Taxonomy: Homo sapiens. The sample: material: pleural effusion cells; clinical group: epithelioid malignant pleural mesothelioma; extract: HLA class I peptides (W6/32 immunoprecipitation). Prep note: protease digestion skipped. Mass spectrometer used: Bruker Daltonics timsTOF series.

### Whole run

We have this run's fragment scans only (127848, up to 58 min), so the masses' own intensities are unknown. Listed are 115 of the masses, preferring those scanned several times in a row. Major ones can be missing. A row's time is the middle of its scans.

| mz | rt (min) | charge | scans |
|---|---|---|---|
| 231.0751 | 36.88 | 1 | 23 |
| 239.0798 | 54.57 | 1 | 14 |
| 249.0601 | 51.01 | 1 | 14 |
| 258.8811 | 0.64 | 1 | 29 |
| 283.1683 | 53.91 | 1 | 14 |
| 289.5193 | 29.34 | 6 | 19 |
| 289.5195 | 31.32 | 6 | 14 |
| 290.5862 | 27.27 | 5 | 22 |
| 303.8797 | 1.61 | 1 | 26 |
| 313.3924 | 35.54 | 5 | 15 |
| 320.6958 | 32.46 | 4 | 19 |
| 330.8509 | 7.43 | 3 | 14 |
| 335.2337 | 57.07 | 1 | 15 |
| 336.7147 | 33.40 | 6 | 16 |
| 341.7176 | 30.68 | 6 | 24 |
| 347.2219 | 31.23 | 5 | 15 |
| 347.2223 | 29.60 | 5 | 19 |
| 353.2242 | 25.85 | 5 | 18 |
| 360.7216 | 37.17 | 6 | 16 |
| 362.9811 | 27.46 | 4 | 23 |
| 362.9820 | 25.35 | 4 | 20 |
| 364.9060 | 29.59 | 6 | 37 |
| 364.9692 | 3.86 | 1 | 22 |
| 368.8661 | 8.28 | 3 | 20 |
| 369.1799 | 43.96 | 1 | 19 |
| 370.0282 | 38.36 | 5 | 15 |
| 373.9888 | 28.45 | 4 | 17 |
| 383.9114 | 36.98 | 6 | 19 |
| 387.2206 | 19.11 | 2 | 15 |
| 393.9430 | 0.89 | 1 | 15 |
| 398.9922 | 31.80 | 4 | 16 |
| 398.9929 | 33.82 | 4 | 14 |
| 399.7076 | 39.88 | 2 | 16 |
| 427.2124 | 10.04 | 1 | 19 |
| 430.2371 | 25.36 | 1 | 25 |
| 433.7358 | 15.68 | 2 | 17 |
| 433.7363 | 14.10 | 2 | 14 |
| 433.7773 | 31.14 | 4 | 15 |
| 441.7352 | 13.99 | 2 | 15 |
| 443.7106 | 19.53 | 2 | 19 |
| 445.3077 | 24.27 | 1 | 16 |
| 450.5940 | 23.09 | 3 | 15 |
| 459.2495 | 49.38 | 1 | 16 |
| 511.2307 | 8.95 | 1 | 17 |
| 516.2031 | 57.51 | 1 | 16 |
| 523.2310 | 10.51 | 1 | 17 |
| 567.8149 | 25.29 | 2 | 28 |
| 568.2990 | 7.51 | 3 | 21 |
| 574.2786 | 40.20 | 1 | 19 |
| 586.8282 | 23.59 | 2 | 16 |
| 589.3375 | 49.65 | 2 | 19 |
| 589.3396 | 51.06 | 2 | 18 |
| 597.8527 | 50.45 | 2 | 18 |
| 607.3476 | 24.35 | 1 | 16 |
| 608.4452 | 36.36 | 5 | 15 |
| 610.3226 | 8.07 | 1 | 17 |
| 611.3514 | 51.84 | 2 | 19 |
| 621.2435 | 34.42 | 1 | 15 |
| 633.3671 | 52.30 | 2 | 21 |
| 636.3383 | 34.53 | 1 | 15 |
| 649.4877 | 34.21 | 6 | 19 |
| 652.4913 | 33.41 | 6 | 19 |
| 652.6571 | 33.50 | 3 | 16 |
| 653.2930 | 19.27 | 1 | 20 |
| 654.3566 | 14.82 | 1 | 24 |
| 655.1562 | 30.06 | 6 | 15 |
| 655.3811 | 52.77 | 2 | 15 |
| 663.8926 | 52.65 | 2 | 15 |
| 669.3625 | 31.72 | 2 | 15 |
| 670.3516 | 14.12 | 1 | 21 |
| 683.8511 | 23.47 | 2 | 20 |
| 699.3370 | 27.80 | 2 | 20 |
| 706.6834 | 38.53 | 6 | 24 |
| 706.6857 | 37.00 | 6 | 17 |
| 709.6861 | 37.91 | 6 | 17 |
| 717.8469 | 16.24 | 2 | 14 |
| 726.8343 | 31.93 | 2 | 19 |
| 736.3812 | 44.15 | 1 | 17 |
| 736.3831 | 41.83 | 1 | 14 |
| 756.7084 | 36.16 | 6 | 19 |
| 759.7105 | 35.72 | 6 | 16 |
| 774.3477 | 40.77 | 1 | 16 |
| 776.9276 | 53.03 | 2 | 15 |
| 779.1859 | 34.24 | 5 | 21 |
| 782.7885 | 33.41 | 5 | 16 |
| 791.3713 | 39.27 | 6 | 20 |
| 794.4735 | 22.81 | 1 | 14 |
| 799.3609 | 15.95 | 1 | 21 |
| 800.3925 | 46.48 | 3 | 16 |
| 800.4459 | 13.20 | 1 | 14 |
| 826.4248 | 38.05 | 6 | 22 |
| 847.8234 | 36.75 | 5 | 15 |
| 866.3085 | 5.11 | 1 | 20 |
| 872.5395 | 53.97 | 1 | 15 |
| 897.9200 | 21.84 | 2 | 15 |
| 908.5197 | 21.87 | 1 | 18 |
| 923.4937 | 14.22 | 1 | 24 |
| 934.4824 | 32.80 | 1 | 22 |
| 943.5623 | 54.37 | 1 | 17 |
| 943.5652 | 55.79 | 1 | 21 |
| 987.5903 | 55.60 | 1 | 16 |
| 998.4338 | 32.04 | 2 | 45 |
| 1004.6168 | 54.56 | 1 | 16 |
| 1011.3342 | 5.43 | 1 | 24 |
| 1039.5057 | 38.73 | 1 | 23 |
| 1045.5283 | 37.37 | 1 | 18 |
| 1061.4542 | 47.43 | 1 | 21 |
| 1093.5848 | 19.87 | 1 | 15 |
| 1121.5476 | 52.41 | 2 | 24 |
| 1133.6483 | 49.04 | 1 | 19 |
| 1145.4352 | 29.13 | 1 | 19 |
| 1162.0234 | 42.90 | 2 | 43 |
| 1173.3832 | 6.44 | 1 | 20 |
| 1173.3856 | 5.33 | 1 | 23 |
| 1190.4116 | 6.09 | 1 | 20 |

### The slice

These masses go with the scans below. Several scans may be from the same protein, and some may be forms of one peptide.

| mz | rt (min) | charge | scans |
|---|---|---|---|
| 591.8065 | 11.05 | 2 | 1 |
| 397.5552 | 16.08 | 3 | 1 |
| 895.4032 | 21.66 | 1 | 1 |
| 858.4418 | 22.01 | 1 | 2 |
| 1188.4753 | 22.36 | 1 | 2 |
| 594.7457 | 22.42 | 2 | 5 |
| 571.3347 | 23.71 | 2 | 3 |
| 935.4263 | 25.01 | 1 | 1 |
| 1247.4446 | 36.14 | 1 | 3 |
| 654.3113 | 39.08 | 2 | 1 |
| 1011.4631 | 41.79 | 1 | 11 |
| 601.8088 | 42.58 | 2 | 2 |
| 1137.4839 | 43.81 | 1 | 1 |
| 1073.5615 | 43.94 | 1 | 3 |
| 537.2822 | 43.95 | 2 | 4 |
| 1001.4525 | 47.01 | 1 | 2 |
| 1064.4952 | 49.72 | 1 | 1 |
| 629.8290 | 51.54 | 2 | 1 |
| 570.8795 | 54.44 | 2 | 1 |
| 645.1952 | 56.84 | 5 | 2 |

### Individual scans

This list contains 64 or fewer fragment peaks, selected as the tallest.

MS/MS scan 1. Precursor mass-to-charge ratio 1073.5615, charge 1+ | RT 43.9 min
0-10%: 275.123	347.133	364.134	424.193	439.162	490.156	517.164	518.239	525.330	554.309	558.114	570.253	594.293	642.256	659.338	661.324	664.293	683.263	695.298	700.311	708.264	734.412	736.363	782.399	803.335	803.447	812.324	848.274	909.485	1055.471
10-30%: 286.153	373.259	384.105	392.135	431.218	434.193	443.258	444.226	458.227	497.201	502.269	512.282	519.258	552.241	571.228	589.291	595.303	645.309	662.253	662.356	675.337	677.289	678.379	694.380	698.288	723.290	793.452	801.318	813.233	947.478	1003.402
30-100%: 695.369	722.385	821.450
Ranking: {"KYSPFVVSF": "99%"}
Peak labels:
mz,ion
695.369,y6
782.399,y7
722.385,b6
821.450,b7
458.227,b4-H2O
803.447,b7-H2O
793.452,a7
443.258,internal-PFVV

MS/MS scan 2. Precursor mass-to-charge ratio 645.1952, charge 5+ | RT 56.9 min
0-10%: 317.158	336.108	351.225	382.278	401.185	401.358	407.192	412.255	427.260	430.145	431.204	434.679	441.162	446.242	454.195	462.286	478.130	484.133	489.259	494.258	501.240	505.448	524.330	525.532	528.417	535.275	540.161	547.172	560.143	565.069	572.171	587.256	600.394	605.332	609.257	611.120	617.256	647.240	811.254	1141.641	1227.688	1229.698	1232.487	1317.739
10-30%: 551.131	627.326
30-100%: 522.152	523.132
Ranking: unknown

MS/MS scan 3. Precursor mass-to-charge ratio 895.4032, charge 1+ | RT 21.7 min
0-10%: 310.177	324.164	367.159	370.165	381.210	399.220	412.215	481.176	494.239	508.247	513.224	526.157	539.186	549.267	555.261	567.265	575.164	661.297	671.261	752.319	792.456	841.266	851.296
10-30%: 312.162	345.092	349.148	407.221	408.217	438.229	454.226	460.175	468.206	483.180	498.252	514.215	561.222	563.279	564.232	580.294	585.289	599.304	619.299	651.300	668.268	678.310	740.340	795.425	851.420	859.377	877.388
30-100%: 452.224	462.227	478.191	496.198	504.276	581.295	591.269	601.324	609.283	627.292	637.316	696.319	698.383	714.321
Ranking: {"EEGPTLSY": "99%"}
Peak labels:
mz,ion
580.294,y5
637.316,y6
514.215,b5
627.292,b6
714.321,b7
619.299,y6-H2O
496.198,b5-H2O
609.283,b6-H2O
696.319,b7-H2O
599.304,a6
877.388,parent-H2O
399.220,internal-PTLS

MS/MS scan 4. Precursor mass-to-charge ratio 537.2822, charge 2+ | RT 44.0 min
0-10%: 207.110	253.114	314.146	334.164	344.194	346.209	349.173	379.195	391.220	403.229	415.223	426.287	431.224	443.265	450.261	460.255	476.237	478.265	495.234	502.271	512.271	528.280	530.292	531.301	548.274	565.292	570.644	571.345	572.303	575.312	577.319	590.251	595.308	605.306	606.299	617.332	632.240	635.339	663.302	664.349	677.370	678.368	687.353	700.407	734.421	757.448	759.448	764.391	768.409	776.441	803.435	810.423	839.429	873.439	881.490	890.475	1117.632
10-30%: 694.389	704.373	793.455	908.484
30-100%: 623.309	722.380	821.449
Ranking: {"KYSPFVVSF": "99%"}
Peak labels:
mz,ion
253.114,y2
379.195,b3
476.237,b4
623.309,b5
722.380,b6
821.449,b7
908.484,b8
334.164,y3-H2O
677.370,y6-H2O
764.391,y7-H2O
605.306,b5-H2O
606.299,b5-NH3
704.373,b6-H2O
803.435,b7-H2O
890.475,b8-H2O
694.389,a6
793.455,a7
528.280,parent-H2O^2
344.194,internal-PFV
346.209,internal-FVV
431.224,internal-SPFV
443.265,internal-PFVV
530.292,internal-PFVVS

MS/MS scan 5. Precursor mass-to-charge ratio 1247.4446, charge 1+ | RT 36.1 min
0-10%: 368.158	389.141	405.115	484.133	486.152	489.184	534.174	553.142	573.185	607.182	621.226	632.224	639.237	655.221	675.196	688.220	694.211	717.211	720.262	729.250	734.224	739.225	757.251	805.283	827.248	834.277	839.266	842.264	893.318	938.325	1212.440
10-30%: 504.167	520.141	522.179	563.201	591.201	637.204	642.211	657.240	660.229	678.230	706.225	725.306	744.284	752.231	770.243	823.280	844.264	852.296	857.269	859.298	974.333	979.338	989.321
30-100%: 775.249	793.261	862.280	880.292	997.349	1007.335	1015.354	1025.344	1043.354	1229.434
Ranking: {"SWDDSSDSYW": "99%"}
Peak labels:
mz,ion
368.158,y2
657.240,y5
744.284,y6
859.298,y7
974.333,y8
389.141,b3
504.167,b4
591.201,b5
678.230,b6
793.261,b7
880.292,b8
1043.354,b9
639.237,y5-H2O
573.185,b5-H2O
660.229,b6-H2O
775.249,b7-H2O
862.280,b8-H2O
1025.344,b9-H2O
563.201,a5
852.296,a8
1015.354,a9
1229.434,parent-H2O

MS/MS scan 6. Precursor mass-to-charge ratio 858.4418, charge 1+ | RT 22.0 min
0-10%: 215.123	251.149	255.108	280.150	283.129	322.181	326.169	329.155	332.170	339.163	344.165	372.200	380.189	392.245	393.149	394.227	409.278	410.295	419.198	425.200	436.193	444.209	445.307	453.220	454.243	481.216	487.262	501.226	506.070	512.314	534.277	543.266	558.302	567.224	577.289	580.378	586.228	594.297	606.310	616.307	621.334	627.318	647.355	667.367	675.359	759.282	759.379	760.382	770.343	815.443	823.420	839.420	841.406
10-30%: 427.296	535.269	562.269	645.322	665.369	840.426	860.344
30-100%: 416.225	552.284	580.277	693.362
Ranking: {"VNSAAHLF": "99%"}
Peak labels:
mz,ion
416.225,y3
487.262,y4
558.302,y5
645.322,y6
759.379,y7
580.277,b6
693.362,b7
627.318,y6-H2O
425.200,b5-H2O
562.269,b6-H2O
675.359,b7-H2O
552.284,a6
665.369,a7
840.426,parent-H2O
841.406,parent-NH3
251.149,internal-HL
322.181,internal-AHL

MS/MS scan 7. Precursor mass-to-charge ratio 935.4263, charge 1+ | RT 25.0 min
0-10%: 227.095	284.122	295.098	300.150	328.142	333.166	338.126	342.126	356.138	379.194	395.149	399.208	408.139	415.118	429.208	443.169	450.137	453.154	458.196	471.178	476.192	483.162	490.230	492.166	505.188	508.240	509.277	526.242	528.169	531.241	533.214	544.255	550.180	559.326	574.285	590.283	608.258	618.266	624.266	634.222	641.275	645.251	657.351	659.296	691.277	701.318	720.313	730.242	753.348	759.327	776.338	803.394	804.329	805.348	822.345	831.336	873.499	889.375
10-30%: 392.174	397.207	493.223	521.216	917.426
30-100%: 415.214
Ranking: {"IYDEPEGL": "99%"}
Peak labels:
mz,ion
415.214,y4
544.255,y5
822.345,y7
392.174,b3
521.216,b4
618.266,b5
804.329,b7
300.150,y3-H2O
397.207,y4-H2O
526.242,y5-H2O
641.275,y6-H2O
493.223,a4
590.283,a5
776.338,a7
917.426,parent-H2O
227.095,internal-EP
284.122,internal-PEG
338.126,internal-EPE-H2O
342.126,internal-DEP
356.138,internal-EPE
408.139,internal-YDE
505.188,internal-YDEP

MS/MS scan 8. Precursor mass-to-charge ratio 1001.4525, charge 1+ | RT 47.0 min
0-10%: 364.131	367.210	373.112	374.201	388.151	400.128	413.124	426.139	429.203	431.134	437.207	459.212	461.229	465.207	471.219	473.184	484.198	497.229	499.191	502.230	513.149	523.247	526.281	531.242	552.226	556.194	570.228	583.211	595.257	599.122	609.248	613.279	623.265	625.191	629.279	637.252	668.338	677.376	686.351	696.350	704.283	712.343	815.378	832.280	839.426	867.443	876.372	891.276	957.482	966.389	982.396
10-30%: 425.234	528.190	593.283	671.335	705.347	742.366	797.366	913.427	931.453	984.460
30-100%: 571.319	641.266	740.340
Ranking: {"DEADPLVGW": "99%"}
Peak labels:
mz,ion
571.319,y5
686.351,y6
431.134,b4
528.190,b5
641.266,b6
740.340,b7
797.366,b8
668.338,y6-H2O
413.124,b4-H2O
623.265,b6-H2O
613.279,a6
712.343,a7
984.460,parent-NH3
425.234,internal-DPLV

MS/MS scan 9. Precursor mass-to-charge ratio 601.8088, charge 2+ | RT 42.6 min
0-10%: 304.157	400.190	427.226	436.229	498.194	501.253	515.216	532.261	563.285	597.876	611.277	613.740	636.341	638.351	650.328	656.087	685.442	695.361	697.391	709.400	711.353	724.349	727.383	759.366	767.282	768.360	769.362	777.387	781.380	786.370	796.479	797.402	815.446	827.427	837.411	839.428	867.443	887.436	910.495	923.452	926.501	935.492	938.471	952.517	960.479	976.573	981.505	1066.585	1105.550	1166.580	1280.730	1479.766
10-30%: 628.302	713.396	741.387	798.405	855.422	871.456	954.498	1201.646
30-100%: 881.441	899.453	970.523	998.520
Ranking: {"NERDLLGTVW": "99%"}
Peak labels:
mz,ion
400.190,b3
515.216,b4
628.302,b5
741.387,b6
798.405,b7
899.453,b8
998.520,b9
498.194,b4-NH3
611.277,b5-NH3
724.349,b6-NH3
781.380,b7-NH3
881.441,b8-H2O
981.505,b9-NH3
713.396,a6
871.456,a8
970.523,a9

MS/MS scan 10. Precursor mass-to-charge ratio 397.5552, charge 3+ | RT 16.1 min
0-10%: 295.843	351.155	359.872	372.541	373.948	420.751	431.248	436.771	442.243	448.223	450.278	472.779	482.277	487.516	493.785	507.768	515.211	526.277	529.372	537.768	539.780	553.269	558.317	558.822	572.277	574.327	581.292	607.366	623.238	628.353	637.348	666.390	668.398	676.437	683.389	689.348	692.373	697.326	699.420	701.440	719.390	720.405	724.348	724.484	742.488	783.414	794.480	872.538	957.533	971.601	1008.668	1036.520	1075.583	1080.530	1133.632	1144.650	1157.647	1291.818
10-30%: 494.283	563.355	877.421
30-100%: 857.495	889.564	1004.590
Ranking: {"GEDGRILKRF": "99%"}
Peak labels:
mz,ion
450.278,y3
563.355,y4
676.437,y5
889.564,y7
1004.590,y8
1133.632,y9
515.211,b5
872.538,y7-NH3
436.771,y7-NH3^2
494.283,y8-NH3^2
558.317,y9-H2O^2
724.348,b7-NH3
442.243,internal-DGRI

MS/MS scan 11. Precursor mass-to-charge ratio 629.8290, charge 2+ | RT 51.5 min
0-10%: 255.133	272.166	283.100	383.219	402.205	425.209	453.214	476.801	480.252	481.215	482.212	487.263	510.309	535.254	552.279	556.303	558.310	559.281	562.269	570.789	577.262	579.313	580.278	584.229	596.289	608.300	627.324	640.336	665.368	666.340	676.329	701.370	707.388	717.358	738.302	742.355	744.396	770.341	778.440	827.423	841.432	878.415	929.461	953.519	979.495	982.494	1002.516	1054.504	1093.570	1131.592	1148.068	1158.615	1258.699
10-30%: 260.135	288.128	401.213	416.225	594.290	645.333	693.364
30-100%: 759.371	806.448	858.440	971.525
Against scan 6, this peptide measures about 400.21 Da heavier. Recurring here: that scan's y3, y4, y5, y6 and y7. Shifted by that mass: that scan's b7 to 1093.570 (b10 here).
Ranking: {"TWLVNSAAHLF": "99%"}
Peak labels:
mz,ion
416.225,y3
487.263,y4
558.310,y5
645.333,y6
759.371,y7
858.440,y8
971.525,y9
579.313,y10^2
288.128,b2
401.213,b3
701.370,b6
1093.570,b10
627.324,y6-H2O
742.355,y7-NH3
953.519,y9-H2O
570.789,y10-NH3^2
260.135,a2

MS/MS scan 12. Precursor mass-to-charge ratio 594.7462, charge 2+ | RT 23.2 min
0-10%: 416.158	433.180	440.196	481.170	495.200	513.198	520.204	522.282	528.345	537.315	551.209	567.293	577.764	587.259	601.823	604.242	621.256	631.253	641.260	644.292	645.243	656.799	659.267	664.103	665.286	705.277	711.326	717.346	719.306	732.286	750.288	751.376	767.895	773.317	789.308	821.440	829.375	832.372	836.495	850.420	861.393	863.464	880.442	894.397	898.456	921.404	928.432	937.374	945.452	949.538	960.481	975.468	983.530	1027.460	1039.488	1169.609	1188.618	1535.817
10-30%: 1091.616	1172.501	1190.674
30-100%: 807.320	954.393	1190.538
Ranking: {"SFFGETSHNY": "99%"}
Peak labels:
mz,ion
433.180,y3
520.204,y4
621.256,y5
750.288,y6
807.320,y7
954.393,y8
416.158,y3-NH3
604.242,y5-NH3
732.286,y6-H2O
789.308,y7-H2O
937.374,y8-NH3
495.200,b9-H2O^2

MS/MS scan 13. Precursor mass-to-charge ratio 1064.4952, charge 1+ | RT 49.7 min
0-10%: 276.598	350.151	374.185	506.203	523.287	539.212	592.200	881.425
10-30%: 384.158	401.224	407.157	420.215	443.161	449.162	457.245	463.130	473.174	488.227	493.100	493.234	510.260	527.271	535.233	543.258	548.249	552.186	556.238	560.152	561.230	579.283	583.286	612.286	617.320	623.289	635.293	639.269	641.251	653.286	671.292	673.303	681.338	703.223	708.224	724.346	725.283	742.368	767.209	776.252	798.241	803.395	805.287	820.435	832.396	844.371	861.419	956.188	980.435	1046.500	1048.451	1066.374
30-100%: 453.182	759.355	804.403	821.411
Ranking: {"NEPLTGFTW": "98%"}
Peak labels:
mz,ion
724.346,y6
821.411,y7
612.286,b6
759.355,b7
803.395,y7-H2O
742.368,b7-NH3
1046.500,parent-H2O
617.320,internal-PLTGFT

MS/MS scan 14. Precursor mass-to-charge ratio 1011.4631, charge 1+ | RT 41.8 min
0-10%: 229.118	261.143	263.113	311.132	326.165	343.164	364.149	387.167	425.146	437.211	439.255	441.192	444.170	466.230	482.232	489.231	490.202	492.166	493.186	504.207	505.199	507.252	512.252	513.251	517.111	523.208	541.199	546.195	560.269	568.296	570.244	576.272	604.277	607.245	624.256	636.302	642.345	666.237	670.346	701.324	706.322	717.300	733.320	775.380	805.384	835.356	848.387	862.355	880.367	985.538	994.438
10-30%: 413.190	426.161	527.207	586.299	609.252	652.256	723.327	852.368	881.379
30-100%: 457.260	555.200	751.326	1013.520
Ranking: {"YFDEPVEL": "99%"}
Peak labels:
mz,ion
261.143,y2
457.260,y4
586.299,y5
701.324,y6
848.387,y7
311.132,b2
426.161,b3
555.200,b4
652.256,b5
751.326,b6
880.367,b7
439.255,y4-H2O
568.296,y5-H2O
733.320,b6-H2O
862.355,b7-H2O
527.207,a4
624.256,a5
723.327,a6
852.368,a7
994.438,parent-NH3
229.118,internal-VE
326.165,internal-EPV
441.192,internal-DEPV

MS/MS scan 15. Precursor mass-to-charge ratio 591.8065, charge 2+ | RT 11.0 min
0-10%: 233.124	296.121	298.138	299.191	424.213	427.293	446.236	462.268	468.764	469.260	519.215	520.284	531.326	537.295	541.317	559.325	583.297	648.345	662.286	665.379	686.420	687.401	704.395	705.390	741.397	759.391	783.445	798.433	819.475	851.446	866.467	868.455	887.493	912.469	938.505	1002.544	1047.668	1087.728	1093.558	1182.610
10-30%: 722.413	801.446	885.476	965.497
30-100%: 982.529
Ranking: {"AEPYGKIKNY": "99%"}
Peak labels:
mz,ion
296.121,y2
424.213,y3
537.295,y4
665.379,y5
722.413,y6
885.476,y7
982.529,y8
298.138,b3
759.391,b7
887.493,b8
520.284,y4-NH3
705.390,y6-NH3
868.455,y7-NH3
965.497,y8-NH3
1093.558,y9-H2O
741.397,b7-H2O
583.297,parent-NH3^2
1182.610,parent
427.293,internal-GKIK
446.236,internal-PYGK
462.268,internal-YGKI
559.325,internal-PYGKI

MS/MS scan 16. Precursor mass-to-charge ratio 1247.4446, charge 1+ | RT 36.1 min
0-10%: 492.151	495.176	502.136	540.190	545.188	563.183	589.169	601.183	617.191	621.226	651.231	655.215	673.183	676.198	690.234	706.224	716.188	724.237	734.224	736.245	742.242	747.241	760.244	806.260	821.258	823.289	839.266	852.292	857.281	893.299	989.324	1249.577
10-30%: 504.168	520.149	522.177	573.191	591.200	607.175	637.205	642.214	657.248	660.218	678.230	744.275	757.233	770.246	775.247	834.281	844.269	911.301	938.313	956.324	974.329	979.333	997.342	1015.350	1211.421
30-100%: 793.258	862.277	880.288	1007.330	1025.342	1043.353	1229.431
The same precursor as scan 5 and at about the same time. Shared peaks include that scan's b5, b6, b7, b8, b9, y5, y6 and y8.
Ranking: {"SWDDSSDSYW": "99%"}
Peak labels:
mz,ion
657.248,y5
744.275,y6
974.329,y8
504.168,b4
591.200,b5
678.230,b6
793.258,b7
880.288,b8
1043.353,b9
956.324,y8-H2O
573.191,b5-H2O
660.218,b6-H2O
775.247,b7-H2O
862.277,b8-H2O
1025.342,b9-H2O
852.292,a8
1015.350,a9
1229.431,parent-H2O

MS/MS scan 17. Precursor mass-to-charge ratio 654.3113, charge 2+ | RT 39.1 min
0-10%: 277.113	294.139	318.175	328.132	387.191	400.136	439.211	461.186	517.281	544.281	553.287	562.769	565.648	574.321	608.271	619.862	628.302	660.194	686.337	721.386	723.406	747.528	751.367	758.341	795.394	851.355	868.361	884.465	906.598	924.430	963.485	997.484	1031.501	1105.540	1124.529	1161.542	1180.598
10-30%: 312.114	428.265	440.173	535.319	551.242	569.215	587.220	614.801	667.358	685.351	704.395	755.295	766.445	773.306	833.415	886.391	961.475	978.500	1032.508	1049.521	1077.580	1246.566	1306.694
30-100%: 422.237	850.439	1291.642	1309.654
Ranking: {"EEAQEWLKQF": "99%"}
Peak labels:
mz,ion
294.139,y2
422.237,y3
535.319,y4
721.386,y5
850.439,y6
978.500,y7
1049.521,y8
587.220,b5
773.306,b6
886.391,b7
277.113,y2-NH3
833.415,y6-NH3
961.475,y7-NH3
1031.501,y8-H2O
1032.508,y8-NH3
1161.542,y9-NH3
312.114,b3-H2O
440.173,b4-H2O
569.215,b5-H2O
755.295,b6-H2O
868.361,b7-H2O
1124.529,b9-H2O
562.769,b9-H2O^2
428.265,internal-WLK

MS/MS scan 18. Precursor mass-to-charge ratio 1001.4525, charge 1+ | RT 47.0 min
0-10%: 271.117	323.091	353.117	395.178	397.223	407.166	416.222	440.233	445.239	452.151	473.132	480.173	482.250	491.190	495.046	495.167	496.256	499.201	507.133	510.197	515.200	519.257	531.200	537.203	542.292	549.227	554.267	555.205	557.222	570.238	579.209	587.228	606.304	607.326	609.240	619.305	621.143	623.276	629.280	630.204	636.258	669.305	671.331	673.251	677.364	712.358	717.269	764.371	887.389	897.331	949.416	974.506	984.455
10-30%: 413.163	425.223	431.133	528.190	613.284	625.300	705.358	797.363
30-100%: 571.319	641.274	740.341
Same precursor as scan 8 and at about the same time. Recurring here: scan 8's b4, b5, b6, b7, b8 and y5.
Ranking: {"DEADPLVGW": "99%"}
Peak labels:
mz,ion
571.319,y5
431.133,b4
528.190,b5
641.274,b6
740.341,b7
797.363,b8
613.284,a6
413.163,internal-EADP

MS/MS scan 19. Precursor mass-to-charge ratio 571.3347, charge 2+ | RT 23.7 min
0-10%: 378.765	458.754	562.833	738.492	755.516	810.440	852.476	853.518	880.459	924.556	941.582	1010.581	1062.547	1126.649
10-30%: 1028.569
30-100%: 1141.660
Ranking: {"AEADVRRVLL": "90%"}
Peak labels:
mz,ion
755.516,y6
941.582,y8
1010.581,b9
738.492,y6-NH3
853.518,y7-NH3
924.556,y8-NH3
880.459,b8-NH3
562.833,parent-NH3^2
1141.660,parent

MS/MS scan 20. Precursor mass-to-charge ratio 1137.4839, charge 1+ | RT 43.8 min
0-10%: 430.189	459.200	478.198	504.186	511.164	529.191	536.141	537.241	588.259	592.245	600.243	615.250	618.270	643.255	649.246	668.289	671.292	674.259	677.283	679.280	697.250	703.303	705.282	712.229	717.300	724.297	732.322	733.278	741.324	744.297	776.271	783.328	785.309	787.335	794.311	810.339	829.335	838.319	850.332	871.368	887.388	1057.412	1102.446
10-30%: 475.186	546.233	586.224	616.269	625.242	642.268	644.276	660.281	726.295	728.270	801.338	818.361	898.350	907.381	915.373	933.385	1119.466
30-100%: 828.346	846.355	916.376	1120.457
Ranking: {"TELDSNWSW": "99%"}
Peak labels:
mz,ion
478.198,y3
592.245,y4
679.280,y5
794.311,y6
907.381,y7
459.200,b4
546.233,b5
660.281,b6
846.355,b7
933.385,b8
776.271,y6-H2O
642.268,b6-H2O
643.255,b6-NH3
828.346,b7-H2O
829.335,b7-NH3
915.373,b8-H2O
916.376,b8-NH3
818.361,a7
1119.466,parent-H2O
1120.457,parent-NH3
430.189,internal-LDSN
475.186,internal-SNWS

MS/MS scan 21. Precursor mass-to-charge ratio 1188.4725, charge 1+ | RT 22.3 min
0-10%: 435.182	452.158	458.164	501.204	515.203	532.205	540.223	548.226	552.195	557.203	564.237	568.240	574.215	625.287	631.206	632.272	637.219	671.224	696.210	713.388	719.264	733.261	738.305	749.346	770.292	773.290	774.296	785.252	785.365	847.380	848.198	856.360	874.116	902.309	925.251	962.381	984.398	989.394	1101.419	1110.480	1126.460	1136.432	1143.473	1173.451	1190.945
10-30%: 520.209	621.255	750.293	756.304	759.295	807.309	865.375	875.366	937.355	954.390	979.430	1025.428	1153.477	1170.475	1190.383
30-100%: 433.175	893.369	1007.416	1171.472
The same neutral mass as scan 12, in a different charge state. The peaks in common include scan 12's y3, y4, y5, y6, y7 and y8.
Ranking: {"SFFGETSHNY": "90%"}
Peak labels:
mz,ion
433.175,y3
520.209,y4
621.255,y5
750.293,y6
807.309,y7
954.390,y8
1101.419,y9
568.240,b5
756.304,b7
893.369,b8
1007.416,b9
733.261,y6-NH3
937.355,y8-NH3
738.305,b7-H2O
875.366,b8-H2O
989.394,b9-H2O
865.375,a8
1170.475,parent-H2O
1171.472,parent-NH3
435.182,internal-FGET

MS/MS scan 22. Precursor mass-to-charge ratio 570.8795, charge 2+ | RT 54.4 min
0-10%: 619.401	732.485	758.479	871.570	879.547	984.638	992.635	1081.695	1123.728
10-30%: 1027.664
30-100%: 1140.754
Ranking: not identified

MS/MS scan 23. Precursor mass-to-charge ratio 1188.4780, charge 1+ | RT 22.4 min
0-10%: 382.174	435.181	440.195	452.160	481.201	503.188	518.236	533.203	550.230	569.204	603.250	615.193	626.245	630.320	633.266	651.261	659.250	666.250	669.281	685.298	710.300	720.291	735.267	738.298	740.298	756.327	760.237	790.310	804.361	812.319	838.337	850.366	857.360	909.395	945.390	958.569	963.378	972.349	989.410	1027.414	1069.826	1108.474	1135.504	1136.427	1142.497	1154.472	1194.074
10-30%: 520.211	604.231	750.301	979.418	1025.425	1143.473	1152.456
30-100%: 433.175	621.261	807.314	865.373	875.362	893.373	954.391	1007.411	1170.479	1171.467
Same precursor as scan 21 and at about the same time. Recurring here: scan 21's b8, b9, y3, y4, y5, y6, y7 and y8.
Ranking: {"SFFGETSHNY": "99%"}
Peak labels:
mz,ion
433.175,y3
520.211,y4
621.261,y5
750.301,y6
807.314,y7
954.391,y8
382.174,b3
669.281,b6
756.327,b7
893.373,b8
1007.411,b9
603.250,y5-H2O
604.231,y5-NH3
790.310,y7-NH3
550.230,b5-H2O
651.261,b6-H2O
738.298,b7-H2O
875.362,b8-H2O
989.410,b9-H2O
865.373,a8
979.418,a9
1170.479,parent-H2O
1171.467,parent-NH3
435.181,internal-FGET
481.201,internal-FFGE

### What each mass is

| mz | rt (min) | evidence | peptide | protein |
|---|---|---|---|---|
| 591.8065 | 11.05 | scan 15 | AEPYGKIKNY | MATR3 |
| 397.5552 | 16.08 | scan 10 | GEDGRILKRF | ITPKC |
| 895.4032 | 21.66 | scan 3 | EEGPTLSY | MATR3 |
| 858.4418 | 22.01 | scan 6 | VNSAAHLF | SCD |
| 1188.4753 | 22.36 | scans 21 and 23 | SFFGETSHNY | MATR3 |
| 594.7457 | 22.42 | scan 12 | SFFGETSHNY | MATR3 |
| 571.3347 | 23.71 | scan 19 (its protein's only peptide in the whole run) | AEADVRRVLL | TAB1 (rests on one peptide) |
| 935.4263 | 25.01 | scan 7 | IYDEPEGL | DOK1 |
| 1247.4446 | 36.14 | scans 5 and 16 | SWDDSSDSYW | ARFGAP3 |
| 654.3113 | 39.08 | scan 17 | EEAQEWLKQF | ECHDC1 |
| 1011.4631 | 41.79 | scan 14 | YFDEPVEL | ARFGAP3 |
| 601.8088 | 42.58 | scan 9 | NERDLLGTVW | ECHDC1 |
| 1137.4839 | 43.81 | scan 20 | TELDSNWSW | ARFGAP3 |
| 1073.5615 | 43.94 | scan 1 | KYSPFVVSF | ITPKC |
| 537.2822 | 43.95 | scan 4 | KYSPFVVSF | ITPKC |
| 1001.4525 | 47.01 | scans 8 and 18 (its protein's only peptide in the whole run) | DEADPLVGW | IDUA (rests on one peptide) |
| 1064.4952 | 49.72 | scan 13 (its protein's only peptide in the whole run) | NEPLTGFTW | ATL2 (rests on one peptide) |
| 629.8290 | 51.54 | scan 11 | TWLVNSAAHLF | SCD |
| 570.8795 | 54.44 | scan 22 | unlabelled | - |
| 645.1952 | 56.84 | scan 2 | unlabelled | - |

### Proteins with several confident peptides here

- Scans 1, 4 and 10: 2 peptides of Inositol-trisphosphate 3-kinase C (ITPKC, Q96DU7). These scans cover residues 397-405 and 424-433 of its 683 residues.
- Scans 3, 12, 15, 21 and 23: 3 peptides of Matrin-3 (MATR3, P43243). These scans cover residues 151-158, 234-243 and 517-526 of its 847 residues.
- Scans 5, 14, 16 and 20: 3 peptides of ADP-ribosylation factor GTPase-activating protein 3 (ARFGAP3, Q9NP61). These scans cover residues 65-73, 356-363 and 370-379 of its 516 residues.
- Scans 6 and 11: 2 peptides of Stearoyl-CoA desaturase (SCD, O00767). These scans cover residues 261-271 of its 359 residues.
- Scans 9 and 17: 2 peptides of Ethylmalonyl-CoA decarboxylase (ECHDC1, Q9NTX5). These scans cover residues 243-252 and 281-290 of its 307 residues.